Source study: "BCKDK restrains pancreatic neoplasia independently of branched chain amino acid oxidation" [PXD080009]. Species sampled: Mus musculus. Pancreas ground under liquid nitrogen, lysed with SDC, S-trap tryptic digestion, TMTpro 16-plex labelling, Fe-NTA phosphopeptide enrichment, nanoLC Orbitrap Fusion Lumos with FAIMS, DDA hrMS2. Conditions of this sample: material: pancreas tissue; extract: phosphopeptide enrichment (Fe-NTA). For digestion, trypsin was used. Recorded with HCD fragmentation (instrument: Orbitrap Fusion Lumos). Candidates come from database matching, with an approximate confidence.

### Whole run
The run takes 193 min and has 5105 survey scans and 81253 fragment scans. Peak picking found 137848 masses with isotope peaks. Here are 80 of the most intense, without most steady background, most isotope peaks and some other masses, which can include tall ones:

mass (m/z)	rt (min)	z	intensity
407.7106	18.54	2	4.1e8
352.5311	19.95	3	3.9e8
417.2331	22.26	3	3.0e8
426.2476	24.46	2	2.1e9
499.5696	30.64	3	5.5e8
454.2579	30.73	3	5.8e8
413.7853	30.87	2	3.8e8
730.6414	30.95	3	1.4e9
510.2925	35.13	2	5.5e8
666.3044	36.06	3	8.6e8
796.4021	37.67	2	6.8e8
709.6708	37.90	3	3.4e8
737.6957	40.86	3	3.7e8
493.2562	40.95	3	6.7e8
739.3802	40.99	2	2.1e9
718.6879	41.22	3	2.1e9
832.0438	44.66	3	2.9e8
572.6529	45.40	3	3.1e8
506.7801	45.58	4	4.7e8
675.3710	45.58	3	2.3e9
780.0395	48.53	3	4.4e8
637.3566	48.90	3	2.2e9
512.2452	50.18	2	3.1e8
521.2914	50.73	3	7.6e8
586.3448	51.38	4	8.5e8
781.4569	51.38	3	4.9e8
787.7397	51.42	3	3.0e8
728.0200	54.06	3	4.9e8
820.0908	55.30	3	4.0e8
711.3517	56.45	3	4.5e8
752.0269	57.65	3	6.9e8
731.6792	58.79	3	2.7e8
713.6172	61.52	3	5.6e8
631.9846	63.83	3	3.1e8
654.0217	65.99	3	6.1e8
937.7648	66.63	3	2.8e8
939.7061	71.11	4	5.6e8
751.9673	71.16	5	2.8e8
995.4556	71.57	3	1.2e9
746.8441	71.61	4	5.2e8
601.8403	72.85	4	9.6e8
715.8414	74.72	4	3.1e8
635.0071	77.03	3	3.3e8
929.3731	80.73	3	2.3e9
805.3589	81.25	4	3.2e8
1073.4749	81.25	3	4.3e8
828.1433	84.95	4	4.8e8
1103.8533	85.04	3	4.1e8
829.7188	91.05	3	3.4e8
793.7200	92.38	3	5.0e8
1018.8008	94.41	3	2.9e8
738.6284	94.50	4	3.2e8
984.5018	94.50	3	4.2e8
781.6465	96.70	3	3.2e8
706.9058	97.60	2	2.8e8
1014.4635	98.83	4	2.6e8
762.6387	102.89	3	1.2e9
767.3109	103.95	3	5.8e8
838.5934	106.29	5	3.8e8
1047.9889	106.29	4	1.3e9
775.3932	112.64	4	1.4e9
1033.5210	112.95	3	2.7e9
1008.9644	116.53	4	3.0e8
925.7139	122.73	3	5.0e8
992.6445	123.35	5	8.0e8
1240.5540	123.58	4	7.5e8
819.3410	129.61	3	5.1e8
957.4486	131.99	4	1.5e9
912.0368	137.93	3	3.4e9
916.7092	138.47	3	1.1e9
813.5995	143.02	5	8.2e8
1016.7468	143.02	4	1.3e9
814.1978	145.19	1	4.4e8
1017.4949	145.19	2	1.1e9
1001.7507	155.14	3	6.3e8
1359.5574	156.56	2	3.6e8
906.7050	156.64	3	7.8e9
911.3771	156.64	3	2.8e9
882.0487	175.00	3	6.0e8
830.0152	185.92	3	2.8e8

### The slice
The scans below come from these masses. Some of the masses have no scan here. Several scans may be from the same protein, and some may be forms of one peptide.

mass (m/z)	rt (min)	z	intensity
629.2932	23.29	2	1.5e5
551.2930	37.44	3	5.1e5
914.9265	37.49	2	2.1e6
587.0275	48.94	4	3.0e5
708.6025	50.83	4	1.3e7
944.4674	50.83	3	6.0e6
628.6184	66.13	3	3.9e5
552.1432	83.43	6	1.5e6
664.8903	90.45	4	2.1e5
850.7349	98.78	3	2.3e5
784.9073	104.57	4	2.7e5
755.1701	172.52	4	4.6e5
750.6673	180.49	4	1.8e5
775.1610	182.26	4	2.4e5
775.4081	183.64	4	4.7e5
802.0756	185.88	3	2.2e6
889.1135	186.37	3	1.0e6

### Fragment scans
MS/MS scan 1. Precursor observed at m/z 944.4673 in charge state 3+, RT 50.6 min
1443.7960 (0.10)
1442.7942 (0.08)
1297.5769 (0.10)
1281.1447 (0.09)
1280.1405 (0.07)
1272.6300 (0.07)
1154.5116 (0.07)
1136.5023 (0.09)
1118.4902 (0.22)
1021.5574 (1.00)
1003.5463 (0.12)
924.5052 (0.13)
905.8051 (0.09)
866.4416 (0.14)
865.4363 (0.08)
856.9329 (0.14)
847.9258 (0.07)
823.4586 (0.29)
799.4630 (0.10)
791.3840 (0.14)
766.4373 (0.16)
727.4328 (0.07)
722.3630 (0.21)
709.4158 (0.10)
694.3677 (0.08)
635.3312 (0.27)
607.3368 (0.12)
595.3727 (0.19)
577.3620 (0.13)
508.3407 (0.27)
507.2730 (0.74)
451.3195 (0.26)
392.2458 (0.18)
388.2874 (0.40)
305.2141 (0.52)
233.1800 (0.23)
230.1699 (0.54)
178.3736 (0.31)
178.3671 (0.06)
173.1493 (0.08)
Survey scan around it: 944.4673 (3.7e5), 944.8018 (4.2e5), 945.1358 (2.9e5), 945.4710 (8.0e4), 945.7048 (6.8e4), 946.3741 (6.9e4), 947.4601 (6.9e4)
Annotated peaks: {"whole tag": 305.2141, "b1": 392.2458, "y1": 451.3195, "b2": 507.2730, "y2": 508.3407, "y3-18": 577.3620, "y3": 595.3727, "a3": 607.3368, "b3": 635.3312, "a4": 694.3677, "y4": 709.4158, "b4": 722.3630, "y9^2+": 727.4328, "y5": 766.4373, "b5-98": 791.3840, "y11^2+": 799.4630, "y6": 823.4586, "b11-98^2+": 856.9329, "y7": 924.5052, "y8-18": 1003.5463, "y8": 1021.5574, "b8-98": 1136.5023}
Proposed sequence: [+304.2071]-SDQSS[+79.9663]TEDSGK[+304.2071]PTGGNSGK[+304.2071] (prob. 75%) / [+304.2071]-SDQSST[+79.9663]EDSGK[+304.2071]PTGGNSGK[+304.2071] (prob. 15%) / [+304.2071]-SDQSSTEDS[+79.9663]GK[+304.2071]PTGGNSGK[+304.2071] (prob. 5%)
From: Trans-Golgi network integral membrane protein 1 (Tgoln1, Q62313) (or a close relative)

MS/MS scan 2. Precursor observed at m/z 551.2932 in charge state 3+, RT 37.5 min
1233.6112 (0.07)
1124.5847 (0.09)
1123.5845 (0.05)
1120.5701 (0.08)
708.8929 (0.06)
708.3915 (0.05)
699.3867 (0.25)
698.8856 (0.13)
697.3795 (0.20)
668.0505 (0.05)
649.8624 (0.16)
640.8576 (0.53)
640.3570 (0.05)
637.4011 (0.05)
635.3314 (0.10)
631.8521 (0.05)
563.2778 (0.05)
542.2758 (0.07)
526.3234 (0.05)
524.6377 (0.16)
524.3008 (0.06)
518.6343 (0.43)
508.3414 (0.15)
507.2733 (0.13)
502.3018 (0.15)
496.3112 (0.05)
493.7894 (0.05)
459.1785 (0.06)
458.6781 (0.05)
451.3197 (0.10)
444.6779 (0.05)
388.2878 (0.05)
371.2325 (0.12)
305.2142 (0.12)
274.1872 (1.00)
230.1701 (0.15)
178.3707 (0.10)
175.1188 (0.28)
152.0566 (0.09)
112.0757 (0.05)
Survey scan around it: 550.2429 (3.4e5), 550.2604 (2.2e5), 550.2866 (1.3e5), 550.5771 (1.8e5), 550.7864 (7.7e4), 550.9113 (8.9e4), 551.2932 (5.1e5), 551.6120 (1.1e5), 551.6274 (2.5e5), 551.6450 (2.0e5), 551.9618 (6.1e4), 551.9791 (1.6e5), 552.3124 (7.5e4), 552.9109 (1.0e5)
Annotated peaks: {"y1": 175.1188, "y2": 274.1872, "whole tag": 305.2142, "b4-98^2+": 496.3112, "parent-98^3+": 518.6343, "y5": 563.2778, "b7-98^2+": 640.8576, "y8": 1233.6112}
Proposed sequence: [+304.2071]-NK[+304.2071]AS[+79.9663]SSDVR (prob. 98%)
From: Utrophin (Utrn, E9Q6R7)

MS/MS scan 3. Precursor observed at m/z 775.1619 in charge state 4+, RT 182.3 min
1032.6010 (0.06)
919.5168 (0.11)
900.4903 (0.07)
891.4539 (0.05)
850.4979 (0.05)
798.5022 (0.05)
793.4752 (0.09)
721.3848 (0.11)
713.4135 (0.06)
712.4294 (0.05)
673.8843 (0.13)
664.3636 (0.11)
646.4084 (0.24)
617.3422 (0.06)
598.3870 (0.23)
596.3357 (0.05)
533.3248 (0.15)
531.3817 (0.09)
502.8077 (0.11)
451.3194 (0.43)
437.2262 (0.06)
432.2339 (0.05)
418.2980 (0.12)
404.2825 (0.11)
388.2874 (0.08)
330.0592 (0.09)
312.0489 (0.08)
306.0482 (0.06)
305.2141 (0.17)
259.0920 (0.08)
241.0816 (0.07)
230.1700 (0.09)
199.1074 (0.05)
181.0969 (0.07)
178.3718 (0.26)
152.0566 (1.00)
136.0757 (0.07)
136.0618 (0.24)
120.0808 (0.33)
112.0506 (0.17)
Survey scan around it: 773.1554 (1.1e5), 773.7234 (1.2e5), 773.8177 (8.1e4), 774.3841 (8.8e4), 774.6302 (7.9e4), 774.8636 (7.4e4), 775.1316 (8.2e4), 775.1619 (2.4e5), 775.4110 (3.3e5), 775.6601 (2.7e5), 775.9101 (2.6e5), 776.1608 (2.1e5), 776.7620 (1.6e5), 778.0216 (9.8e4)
Annotated peaks: {"Imm-F": 120.0808, "whole tag": 305.2141, "b1": 418.2980, "y1": 451.3194, "b2": 531.3817, "y2": 598.3870, "b3": 646.4084, "y3": 712.4294, "b4": 793.4752, "b5": 850.4979, "y5": 900.4903, "b6-98": 919.5168, "b7-98": 1032.6010}
Proposed sequence: [+304.2071]-LLDFGS[+79.9663]LSNLQVTQPTVGMNFK[+304.2071] (prob. 80%) / [+304.2071]-LLDFGSLS[+79.9663]NLQVTQPTVGMNFK[+304.2071] (prob. 15%)
From: Small ribosomal subunit protein eS17 (Rps17, P63276)

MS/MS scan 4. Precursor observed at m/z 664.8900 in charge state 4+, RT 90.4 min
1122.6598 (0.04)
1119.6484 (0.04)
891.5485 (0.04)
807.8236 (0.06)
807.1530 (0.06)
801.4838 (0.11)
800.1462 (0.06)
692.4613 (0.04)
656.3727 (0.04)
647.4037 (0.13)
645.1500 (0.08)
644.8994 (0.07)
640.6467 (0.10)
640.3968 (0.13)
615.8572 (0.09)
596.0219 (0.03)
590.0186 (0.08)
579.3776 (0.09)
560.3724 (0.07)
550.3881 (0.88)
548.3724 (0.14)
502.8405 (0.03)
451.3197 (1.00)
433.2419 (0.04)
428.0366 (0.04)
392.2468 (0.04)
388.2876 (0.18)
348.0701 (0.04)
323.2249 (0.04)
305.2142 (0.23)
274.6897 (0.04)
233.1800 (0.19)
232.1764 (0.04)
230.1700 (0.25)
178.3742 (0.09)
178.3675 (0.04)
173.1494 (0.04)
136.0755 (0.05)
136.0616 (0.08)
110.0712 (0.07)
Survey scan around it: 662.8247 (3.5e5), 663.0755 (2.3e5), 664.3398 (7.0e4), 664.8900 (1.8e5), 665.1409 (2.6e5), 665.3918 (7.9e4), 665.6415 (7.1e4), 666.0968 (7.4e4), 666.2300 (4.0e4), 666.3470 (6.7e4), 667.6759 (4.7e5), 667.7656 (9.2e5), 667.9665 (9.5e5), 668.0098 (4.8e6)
Annotated peaks: {"whole tag": 305.2142, "y1": 451.3197, "y2": 579.3776, "parent-98^4+": 640.3968, "parent-98^4+ 13C": 640.6467, "y3": 692.4613}
Proposed sequence: [+304.2071]-GK[+304.2071]S[+79.9663]LK[+304.2071]DEDVLQK[+304.2071] (prob. 90%)
From: Very-long-chain enoyl-CoA reductase (Tecr, Q9CY27)

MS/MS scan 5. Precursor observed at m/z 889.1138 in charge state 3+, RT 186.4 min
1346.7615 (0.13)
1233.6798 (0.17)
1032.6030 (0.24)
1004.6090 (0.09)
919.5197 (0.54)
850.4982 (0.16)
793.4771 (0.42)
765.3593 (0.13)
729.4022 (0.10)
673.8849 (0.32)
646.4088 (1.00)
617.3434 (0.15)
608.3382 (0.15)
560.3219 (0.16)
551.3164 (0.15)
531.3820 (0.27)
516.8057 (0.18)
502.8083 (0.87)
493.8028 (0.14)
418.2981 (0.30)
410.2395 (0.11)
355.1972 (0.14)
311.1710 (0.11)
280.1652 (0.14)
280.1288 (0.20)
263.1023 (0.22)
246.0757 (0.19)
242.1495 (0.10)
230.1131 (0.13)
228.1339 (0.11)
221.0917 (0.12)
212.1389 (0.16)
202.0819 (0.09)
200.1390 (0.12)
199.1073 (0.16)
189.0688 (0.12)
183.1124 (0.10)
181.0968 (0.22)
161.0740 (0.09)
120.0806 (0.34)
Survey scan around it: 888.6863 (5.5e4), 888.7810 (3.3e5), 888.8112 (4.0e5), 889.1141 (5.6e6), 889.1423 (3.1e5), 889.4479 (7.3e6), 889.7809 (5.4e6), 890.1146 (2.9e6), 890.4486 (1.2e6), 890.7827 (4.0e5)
Annotated peaks: {"Imm-F": 120.0806, "int GM-28": 161.0740, "int PT-18": 181.0968, "int GM": 189.0688, "int PT": 199.1073, "int NL-28": 200.1390, "int SN": 202.0819, "int NL": 228.1339, "int TQ": 230.1131, "int LQ": 242.1495, "y2-17": 263.1023, "y2": 280.1288, "int PTVG": 355.1972, "b1": 418.2981, "b2": 531.3820, "b3": 646.4088, "y7": 765.3593, "b4": 793.4771, "b5": 850.4982, "b6-98": 919.5197, "b7-98": 1032.6030, "b9-98": 1233.6798, "b10-98": 1346.7615}
Proposed sequence: [+304.2071]-LLDFGS[+79.9663]LSNLQVTQPTVGMNF (prob. 98%)
From: Small ribosomal subunit protein eS17 (Rps17, P63276)

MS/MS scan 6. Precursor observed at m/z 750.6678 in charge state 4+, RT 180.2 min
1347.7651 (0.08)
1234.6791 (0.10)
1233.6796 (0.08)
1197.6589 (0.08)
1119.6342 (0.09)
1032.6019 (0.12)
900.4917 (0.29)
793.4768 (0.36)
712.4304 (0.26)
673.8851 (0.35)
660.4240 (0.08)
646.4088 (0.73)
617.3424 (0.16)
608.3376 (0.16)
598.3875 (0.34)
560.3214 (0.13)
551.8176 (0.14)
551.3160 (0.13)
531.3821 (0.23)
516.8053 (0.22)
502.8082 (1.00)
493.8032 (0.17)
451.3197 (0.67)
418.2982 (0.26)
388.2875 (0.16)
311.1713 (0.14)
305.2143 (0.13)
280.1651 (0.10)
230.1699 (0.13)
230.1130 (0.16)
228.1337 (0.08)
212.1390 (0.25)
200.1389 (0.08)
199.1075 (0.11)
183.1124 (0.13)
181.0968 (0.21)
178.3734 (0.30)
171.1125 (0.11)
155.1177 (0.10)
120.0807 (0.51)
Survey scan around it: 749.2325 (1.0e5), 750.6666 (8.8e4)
Compared with scan 5, the neutral mass is about 334.32 Da heavier. Shared peaks include scan 5's b1, b2, b3 and b4.
Annotated peaks: {"Imm-F": 120.0807, "int S[-18.0106]L-28": 155.1177, "int PT-28": 171.1125, "int PT-18": 181.0968, "int S[-18.0106]L": 183.1124, "int PT": 199.1075, "int NL-28": 200.1389, "int NL": 228.1337, "int TQ": 230.1130, "whole tag": 305.2143, "b1": 418.2982, "y1": 451.3197, "b2": 531.3821, "y2": 598.3875, "b3": 646.4088, "y3": 712.4304, "b4": 793.4768, "y5": 900.4917, "b7": 1032.6019, "b8": 1119.6342, "y8": 1197.6589, "b9": 1233.6796, "b9 13C": 1234.6791}
Proposed sequence: [+304.2071]-LLDFGS[-18.0106]LSNLQVTQPTVGMNFK[+304.2071] (prob. 75%) / [+304.2071]-LLDFGSLS[-18.0106]NLQVTQPTVGMNFK[+304.2071] (prob. 10%)
From: Small ribosomal subunit protein eS17 (Rps17, P63276)

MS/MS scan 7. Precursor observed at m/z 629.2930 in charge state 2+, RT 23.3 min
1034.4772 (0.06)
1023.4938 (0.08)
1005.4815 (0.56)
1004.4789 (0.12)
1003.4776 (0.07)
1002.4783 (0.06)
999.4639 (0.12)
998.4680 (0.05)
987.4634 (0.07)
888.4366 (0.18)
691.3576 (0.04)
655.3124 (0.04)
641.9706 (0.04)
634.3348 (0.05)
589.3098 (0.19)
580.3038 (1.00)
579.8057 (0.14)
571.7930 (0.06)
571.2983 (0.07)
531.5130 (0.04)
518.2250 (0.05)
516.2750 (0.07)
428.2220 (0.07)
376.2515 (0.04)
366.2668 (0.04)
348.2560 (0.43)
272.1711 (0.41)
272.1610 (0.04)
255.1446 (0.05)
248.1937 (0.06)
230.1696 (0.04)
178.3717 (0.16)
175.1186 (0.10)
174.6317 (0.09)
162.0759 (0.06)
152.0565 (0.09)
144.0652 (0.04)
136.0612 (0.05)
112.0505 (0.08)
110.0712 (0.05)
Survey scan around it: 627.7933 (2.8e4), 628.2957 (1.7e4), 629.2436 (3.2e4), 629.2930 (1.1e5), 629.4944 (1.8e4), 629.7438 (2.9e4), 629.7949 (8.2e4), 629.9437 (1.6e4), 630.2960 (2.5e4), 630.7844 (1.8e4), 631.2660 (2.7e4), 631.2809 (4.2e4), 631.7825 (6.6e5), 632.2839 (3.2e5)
Annotated peaks: {"y1": 175.1186, "y2-17": 255.1446, "y2": 272.1711, "a1": 348.2560, "b1": 376.2515, "parent-98^2+": 580.3038, "b3": 634.3348, "y6-98": 655.3124, "b4": 691.3576, "b6-98": 888.4366}
Proposed sequence: [+304.2071]-AEEGQS[+79.9663]PR (prob. 99%)
From: Utrophin (Utrn, E9Q6R7)

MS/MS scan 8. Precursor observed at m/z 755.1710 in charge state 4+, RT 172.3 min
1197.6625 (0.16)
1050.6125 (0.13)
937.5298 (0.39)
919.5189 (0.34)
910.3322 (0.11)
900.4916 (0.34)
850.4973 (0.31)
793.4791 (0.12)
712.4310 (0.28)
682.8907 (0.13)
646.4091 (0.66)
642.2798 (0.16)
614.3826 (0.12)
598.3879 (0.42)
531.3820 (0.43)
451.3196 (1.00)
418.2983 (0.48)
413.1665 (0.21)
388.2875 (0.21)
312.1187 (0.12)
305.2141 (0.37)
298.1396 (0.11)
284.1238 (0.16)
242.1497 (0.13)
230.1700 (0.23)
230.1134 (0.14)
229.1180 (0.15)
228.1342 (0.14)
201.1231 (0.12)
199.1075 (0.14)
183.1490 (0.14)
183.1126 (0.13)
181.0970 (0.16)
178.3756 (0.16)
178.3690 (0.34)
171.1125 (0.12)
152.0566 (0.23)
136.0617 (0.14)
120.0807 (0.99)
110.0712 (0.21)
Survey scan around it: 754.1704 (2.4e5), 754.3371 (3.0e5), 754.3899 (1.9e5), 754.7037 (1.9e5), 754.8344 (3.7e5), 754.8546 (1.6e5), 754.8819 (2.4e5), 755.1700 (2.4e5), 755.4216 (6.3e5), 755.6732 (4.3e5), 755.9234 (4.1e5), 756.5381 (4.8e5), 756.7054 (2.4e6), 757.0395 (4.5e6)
Relative to scan 5, this peptide measures about 352.34 Da heavier. The peaks in common include that scan's b1, b2, b3, b4 and b5.
Annotated peaks: {"Imm-F": 120.0807, "int PT-28": 171.1125, "int PT-18": 181.0970, "int SL-18": 183.1126, "int PT": 199.1075, "int SL": 201.1231, "int NL": 228.1342, "int LD": 229.1180, "int TQ": 230.1134, "int LQ": 242.1497, "whole tag": 305.2141, "b1": 418.2983, "y1": 451.3196, "b2": 531.3820, "y2": 598.3879, "b3": 646.4091, "y3": 712.4310, "b4": 793.4791, "b5": 850.4973, "y5": 900.4916, "b6-18": 919.5189, "b6": 937.5298, "b7": 1050.6125, "y8": 1197.6625}
Proposed sequence: [+304.2071]-LLDFGSLSNLQVTQPTVGMNFK[+304.2071] (prob. 99%)
From: Small ribosomal subunit protein eS17 (Rps17, P63276)

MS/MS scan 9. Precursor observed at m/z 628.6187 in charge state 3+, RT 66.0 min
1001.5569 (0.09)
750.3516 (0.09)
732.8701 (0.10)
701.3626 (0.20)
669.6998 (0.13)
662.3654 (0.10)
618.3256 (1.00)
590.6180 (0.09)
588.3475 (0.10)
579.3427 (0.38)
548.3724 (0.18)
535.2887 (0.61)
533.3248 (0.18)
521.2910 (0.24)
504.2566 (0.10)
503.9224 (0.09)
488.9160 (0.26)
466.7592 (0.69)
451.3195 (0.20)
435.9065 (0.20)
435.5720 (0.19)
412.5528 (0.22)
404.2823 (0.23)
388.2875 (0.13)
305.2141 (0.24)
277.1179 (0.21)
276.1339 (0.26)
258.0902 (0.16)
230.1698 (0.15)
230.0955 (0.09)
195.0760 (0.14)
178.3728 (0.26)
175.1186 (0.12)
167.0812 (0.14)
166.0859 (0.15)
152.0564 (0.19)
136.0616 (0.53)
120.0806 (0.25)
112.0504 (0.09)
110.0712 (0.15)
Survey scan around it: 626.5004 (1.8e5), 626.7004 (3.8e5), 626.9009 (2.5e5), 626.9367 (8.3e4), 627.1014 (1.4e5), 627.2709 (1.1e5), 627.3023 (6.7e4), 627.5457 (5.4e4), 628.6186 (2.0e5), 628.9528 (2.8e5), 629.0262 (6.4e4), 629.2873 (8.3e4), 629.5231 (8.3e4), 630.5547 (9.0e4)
Annotated peaks: {"Imm-H": 110.0712, "Imm-F": 120.0806, "y1": 166.0859, "y2-18": 276.1339, "y2-17": 277.1179, "whole tag": 305.2141, "b1": 404.2823, "b6^2+": 466.7592, "b2": 533.3248, "b7^2+": 535.2887, "b9-98^2+": 618.3256, "b3": 662.3654}
Proposed sequence: [+304.2071]-VEEGGRHPS[+79.9663]PC[+57.0215]QF (prob. 99%)
From: Histone-lysine N-methyltransferase 2D (Kmt2d, Q6PDK2)

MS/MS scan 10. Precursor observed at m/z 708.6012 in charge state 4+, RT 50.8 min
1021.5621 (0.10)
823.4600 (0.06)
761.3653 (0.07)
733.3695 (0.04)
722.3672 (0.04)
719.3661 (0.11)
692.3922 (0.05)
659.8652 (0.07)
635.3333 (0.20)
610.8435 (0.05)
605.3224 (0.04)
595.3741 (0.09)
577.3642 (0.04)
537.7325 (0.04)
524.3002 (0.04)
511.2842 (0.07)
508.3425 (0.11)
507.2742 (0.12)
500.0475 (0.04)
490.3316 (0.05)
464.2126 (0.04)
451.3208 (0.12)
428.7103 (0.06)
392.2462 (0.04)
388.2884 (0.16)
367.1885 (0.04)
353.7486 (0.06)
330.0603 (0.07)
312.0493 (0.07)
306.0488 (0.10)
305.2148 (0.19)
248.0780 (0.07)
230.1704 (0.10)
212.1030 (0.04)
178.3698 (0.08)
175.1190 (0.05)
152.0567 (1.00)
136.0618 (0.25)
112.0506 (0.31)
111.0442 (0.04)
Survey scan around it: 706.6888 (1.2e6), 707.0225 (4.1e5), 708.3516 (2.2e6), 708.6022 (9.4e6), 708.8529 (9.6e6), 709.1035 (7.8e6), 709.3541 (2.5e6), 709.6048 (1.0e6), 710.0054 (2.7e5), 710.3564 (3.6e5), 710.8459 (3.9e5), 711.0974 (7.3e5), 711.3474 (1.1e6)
Annotated peaks: {"whole tag": 305.2148, "b1": 392.2462, "y1": 451.3208, "y2-18": 490.3316, "b2": 507.2742, "y2": 508.3425, "y8^2+": 511.2842, "y3-18": 577.3642, "y3": 595.3741, "b3": 635.3333, "y4-17": 692.3922, "b4": 722.3672, "y6": 823.4600, "y8": 1021.5621}
Proposed sequence: [+304.2071]-SDQSS[+79.9663]TEDSGK[+304.2071]PTGGNSGK[+304.2071] (prob. 45%) / [+304.2071]-SDQSSTEDS[+79.9663]GK[+304.2071]PTGGNSGK[+304.2071] (prob. 35%) / [+304.2071]-SDQSST[+79.9663]EDSGK[+304.2071]PTGGNSGK[+304.2071] (prob. 15%)
From: Trans-Golgi network integral membrane protein 1 (Tgoln1, Q62313) (or a close relative)

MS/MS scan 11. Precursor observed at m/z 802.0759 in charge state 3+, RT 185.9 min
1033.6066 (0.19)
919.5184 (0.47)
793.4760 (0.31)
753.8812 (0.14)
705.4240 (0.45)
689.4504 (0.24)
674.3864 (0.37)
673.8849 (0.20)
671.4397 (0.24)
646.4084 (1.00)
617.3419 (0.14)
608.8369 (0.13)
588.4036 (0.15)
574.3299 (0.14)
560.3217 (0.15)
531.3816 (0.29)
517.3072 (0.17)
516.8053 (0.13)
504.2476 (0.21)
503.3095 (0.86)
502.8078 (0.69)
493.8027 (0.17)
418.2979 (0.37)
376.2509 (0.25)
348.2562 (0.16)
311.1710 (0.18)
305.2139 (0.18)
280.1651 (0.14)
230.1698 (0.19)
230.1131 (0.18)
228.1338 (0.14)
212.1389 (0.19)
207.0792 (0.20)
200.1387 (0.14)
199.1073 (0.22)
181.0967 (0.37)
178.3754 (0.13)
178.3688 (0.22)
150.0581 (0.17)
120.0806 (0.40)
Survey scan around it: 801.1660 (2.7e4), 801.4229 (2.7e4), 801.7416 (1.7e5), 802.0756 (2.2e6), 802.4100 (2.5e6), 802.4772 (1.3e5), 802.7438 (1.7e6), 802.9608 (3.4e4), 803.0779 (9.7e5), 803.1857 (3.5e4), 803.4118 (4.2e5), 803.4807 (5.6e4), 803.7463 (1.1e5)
Relative to scan 5, this peptide measures about 261.11 Da lighter. Shared peaks include scan 5's b1, b2, b3 and b4. Shifted by that mass: that scan's y7 to 504.2476 (y5 here).
Annotated peaks: {"Imm-F": 120.0806, "y1": 150.0581, "y2": 207.0792, "whole tag": 305.2139, "b1": 418.2979, "y5": 504.2476, "b2": 531.3816, "b3": 646.4084, "b4": 793.4760, "b6-98": 919.5184}
Proposed sequence: [+304.2071]-LLDFGS[+79.9663]LSNLQVTQPTVGM (prob. 85%) / [+304.2071]-LLDFGSLS[+79.9663]NLQVTQPTVGM (prob. 5%)
From: Small ribosomal subunit protein eS17 (Rps17, P63276)

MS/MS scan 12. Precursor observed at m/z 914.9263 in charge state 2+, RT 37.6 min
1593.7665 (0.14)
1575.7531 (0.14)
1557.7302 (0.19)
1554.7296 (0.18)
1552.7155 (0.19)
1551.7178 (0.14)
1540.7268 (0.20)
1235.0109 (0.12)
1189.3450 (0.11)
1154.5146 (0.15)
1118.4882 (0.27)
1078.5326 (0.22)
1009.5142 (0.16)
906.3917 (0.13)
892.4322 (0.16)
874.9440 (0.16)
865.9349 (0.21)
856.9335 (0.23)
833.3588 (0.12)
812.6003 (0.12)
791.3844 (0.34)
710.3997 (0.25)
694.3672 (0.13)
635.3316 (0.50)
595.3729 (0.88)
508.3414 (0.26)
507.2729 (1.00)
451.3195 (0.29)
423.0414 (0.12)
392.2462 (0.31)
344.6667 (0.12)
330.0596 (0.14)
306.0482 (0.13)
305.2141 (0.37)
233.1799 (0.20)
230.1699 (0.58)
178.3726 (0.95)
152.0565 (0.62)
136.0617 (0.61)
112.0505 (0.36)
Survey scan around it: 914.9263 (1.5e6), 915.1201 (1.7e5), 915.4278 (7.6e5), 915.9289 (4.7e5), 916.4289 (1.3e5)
Annotated peaks: {"whole tag": 305.2141, "b1": 392.2462, "y1": 451.3195, "b2": 507.2729, "y2": 508.3414, "y3": 595.3729, "b3": 635.3316, "y4": 710.3997, "b5-98": 791.3844, "parent-98^2+": 865.9349, "b6-98": 892.4322, "y7-98": 1009.5142}
Proposed sequence: [+304.2071]-SDQSS[+79.9663]TEDSGK[+304.2071] (prob. 65%) / [+304.2071]-SDQSST[+79.9663]EDSGK[+304.2071] (prob. 20%) / [+304.2071]-SDQS[+79.9663]STEDSGK[+304.2071] (prob. 15%)
From: Trans-Golgi network integral membrane protein 1 (Tgoln1, Q62313) (or a close relative)

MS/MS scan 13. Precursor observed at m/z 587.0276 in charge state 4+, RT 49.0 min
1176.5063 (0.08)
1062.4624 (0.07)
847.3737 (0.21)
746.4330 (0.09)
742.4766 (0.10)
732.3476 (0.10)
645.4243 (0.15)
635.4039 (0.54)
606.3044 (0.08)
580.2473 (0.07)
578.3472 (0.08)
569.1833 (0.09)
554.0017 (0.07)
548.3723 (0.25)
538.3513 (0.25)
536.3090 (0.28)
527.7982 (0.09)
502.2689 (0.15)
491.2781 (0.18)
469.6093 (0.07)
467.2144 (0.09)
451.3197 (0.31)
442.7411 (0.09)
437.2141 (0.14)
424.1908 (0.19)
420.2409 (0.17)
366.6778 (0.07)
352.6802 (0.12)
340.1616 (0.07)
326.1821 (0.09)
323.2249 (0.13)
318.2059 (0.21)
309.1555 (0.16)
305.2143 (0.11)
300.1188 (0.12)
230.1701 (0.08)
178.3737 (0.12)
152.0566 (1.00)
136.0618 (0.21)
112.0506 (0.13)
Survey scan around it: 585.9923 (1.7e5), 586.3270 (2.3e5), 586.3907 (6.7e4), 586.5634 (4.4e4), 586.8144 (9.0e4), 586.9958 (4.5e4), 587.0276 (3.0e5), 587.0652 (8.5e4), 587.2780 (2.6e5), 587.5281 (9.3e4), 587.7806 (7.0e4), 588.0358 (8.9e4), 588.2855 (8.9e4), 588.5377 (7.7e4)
Annotated peaks: {"whole tag": 305.2143, "int NPP": 309.1555, "y3^2+": 318.2059, "int QNP": 340.1616, "b1": 420.2409, "int QNPP": 437.2141, "y1": 451.3197, "b2": 491.2781, "y7-17^2+": 527.7982, "y7^2+": 536.3090, "y2": 538.3513, "b3": 606.3044, "y3": 635.4039, "b5-98": 732.3476, "y4-17": 746.4330, "b6-98": 847.3737, "b8-98": 1062.4624, "b9-98": 1176.5063}
Proposed sequence: [+304.2071]-DADS[+79.9663]GDSQNPPNQPSK[+304.2071] (prob. 99%)
From: Trans-Golgi network integral membrane protein 1 (Tgoln1, Q62313) (or a close relative)

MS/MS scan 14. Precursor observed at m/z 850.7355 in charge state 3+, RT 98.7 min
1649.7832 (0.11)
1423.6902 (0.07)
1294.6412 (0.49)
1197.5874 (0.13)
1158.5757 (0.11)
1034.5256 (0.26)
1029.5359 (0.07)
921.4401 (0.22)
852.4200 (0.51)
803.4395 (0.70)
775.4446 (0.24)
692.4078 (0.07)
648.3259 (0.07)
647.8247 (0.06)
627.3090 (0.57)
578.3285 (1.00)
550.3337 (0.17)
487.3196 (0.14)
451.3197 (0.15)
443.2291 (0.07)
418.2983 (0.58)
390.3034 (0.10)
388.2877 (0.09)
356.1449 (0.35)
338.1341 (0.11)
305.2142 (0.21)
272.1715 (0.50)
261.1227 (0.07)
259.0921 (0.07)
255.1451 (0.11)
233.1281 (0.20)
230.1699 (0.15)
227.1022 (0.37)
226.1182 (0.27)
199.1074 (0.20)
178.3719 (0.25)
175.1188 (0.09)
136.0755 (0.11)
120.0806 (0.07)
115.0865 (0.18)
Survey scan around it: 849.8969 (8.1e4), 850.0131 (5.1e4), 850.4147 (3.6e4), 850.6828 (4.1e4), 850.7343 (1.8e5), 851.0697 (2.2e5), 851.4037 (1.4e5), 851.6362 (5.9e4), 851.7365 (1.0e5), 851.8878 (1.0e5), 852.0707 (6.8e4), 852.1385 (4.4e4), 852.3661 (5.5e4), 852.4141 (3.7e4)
Annotated peaks: {"Imm-Y": 136.0755, "y1": 175.1188, "int PE-28": 199.1074, "int PQ": 226.1182, "int PE": 227.1022, "int PY-28": 233.1281, "y2-17": 255.1451, "int EE": 259.0921, "int PY": 261.1227, "y2": 272.1715, "whole tag": 305.2142, "int PEE-18": 338.1341, "int PEE": 356.1449, "a1": 390.3034, "b1": 418.2983, "a2": 550.3337, "b2": 578.3285, "y5": 627.3090, "y11-98^2+": 647.8247, "y11-98^2+ 13C": 648.3259, "a4": 775.4446, "b4": 803.4395, "y7": 852.4200, "y8-98": 921.4401, "b6": 1029.5359, "y9-98": 1034.5256, "b7": 1158.5757, "y10-98": 1197.5874, "y11-98": 1294.6412, "y12-98": 1423.6902, "y14-98": 1649.7832}
Proposed sequence: [+304.2071]-LC[+57.0215]PQPEEPYLS[+79.9663]PQPEEPR (prob. 99%)
From: Histone-lysine N-methyltransferase 2D (Kmt2d, Q6PDK2)

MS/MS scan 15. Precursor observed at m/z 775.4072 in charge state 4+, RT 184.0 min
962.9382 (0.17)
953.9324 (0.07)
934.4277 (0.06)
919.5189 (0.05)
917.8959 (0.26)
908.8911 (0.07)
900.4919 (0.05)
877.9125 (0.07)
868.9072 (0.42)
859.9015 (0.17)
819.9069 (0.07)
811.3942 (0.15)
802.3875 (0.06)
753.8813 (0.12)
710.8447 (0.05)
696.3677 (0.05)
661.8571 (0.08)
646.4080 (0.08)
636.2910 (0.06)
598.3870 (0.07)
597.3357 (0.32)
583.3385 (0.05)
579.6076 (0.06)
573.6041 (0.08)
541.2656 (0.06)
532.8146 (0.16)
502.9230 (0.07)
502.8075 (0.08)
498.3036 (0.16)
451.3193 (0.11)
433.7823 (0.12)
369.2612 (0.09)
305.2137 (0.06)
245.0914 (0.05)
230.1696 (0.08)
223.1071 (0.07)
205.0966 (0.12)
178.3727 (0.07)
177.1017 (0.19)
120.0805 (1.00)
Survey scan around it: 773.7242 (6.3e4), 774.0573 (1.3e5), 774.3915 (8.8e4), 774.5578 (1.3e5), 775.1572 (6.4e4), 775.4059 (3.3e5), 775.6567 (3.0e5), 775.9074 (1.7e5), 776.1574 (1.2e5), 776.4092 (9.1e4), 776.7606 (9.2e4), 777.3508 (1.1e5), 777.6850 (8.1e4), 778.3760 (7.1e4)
Annotated peaks: {"Imm-F": 120.0805, "whole tag": 305.2137, "y1": 451.3193, "y2": 598.3870, "b3": 646.4080, "y5": 900.4919, "b6-18": 919.5189}
Proposed sequence: [+304.2071]-LLDFGSLSN[+0.9840]LQVT[+79.9663]QPTVGMNFK[+304.2071] (prob. 25%) / [+304.2071]-LLDFGSLSNLQVT[+79.9663]Q[+0.9840]PTVGMNFK[+304.2071] (prob. 5%) / [+304.2071]-LLDFGSLSNLQ[+0.9840]VT[+79.9663]QPTVGMNFK[+304.2071] (prob. 5%)
From: Small ribosomal subunit protein eS17 (Rps17, P63276), if the peptide is right

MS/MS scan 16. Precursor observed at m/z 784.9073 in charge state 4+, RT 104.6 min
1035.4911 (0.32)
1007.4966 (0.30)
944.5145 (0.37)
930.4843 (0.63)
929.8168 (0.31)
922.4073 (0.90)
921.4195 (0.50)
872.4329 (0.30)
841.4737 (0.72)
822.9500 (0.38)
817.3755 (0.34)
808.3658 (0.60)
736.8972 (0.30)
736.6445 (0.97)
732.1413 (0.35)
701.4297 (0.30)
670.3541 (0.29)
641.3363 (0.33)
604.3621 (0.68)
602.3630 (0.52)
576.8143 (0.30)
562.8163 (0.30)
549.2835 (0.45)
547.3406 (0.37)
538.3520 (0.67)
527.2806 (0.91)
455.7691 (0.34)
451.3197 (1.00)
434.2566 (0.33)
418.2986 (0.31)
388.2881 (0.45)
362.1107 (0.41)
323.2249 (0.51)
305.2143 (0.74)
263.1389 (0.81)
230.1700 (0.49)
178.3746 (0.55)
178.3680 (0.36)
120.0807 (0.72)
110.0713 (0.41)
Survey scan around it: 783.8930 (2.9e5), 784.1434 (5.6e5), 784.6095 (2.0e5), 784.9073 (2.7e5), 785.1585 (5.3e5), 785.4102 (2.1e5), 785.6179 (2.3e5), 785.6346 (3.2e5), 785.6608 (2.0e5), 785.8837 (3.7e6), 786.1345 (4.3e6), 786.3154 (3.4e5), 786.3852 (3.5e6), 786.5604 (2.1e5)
Annotated peaks: {"whole tag": 305.2143, "b1": 418.2986, "y1": 451.3197, "y2": 538.3520, "b2": 547.3406, "b3": 604.3621, "y9^2+": 822.9500, "b6-98": 841.4737}
Proposed sequence: [+304.2071]-LEGPAS[+79.9663]PDVELGK[+304.2071]EETEESK[+304.2071] (prob. 90%)
From: Histone-lysine N-methyltransferase 2D (Kmt2d, Q6PDK2)

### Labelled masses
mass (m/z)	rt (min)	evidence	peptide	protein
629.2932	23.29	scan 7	[+304.2071]-AEEGQS[+79.9663]PR	Utrn
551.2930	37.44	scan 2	[+304.2071]-NK[+304.2071]AS[+79.9663]SSDVR	Utrn
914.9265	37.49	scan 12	[+304.2071]-SDQSS[+79.9663]TEDSGK[+304.2071] (site uncertain)	Tgoln1 (or a close relative)
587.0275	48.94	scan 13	[+304.2071]-DADS[+79.9663]GDSQNPPNQPSK[+304.2071]	Tgoln1 (or a close relative)
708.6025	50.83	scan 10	[+304.2071]-SDQSS[+79.9663]TEDSGK[+304.2071]PTGGNSGK[+304.2071] (site uncertain)	Tgoln1 (or a close relative)
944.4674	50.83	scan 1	[+304.2071]-SDQSS[+79.9663]TEDSGK[+304.2071]PTGGNSGK[+304.2071] (site uncertain)	Tgoln1 (or a close relative)
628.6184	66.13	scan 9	[+304.2071]-VEEGGRHPS[+79.9663]PC[+57.0215]QF	Kmt2d
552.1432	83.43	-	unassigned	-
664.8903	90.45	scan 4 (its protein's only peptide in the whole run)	[+304.2071]-GK[+304.2071]S[+79.9663]LK[+304.2071]DEDVLQK[+304.2071]	Tecr (rests on one peptide)
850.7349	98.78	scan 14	[+304.2071]-LC[+57.0215]PQPEEPYLS[+79.9663]PQPEEPR	Kmt2d
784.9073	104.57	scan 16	[+304.2071]-LEGPAS[+79.9663]PDVELGK[+304.2071]EETEESK[+304.2071]	Kmt2d
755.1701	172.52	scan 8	[+304.2071]-LLDFGSLSNLQVTQPTVGMNFK[+304.2071]	Rps17
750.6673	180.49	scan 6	[+304.2071]-LLDFGS[-18.0106]LSNLQVTQPTVGMNFK[+304.2071] (site uncertain)	Rps17
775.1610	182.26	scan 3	[+304.2071]-LLDFGS[+79.9663]LSNLQVTQPTVGMNFK[+304.2071] (site uncertain)	Rps17
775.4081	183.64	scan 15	[+304.2071]-LLDFGSLSN[+0.9840]LQVT[+79.9663]QPTVGMNFK[+304.2071] (only a guess)	Rps17, if the peptide is right
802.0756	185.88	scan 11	[+304.2071]-LLDFGS[+79.9663]LSNLQVTQPTVGM (site uncertain)	Rps17
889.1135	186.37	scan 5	[+304.2071]-LLDFGS[+79.9663]LSNLQVTQPTVGMNF	Rps17

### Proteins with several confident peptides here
- Scans 1, 10, 12 and 13: 3 peptides of Trans-Golgi network integral membrane protein 1 (Tgoln1, Q62313). These scans cover residues 25-40 and 126-144 of its 353 residues. Each could also come from a close relative.
- Scans 2 and 7: 2 peptides of Utrophin (Utrn, E9Q6R7). These scans cover residues 290-297 and 2293-2301 of its 3430 residues.
- Scans 3, 5, 6, 8 and 11: 3 peptides of Small ribosomal subunit protein eS17 (Rps17, P63276). These scans cover residues 108-129 of its 135 residues. Scan 15 may belong here too.
- Scans 9, 14 and 16: 3 peptides of Histone-lysine N-methyltransferase 2D (Kmt2d, Q6PDK2). These scans cover residues 717-734, 1622-1641 and 3114-3126 of its 5588 residues.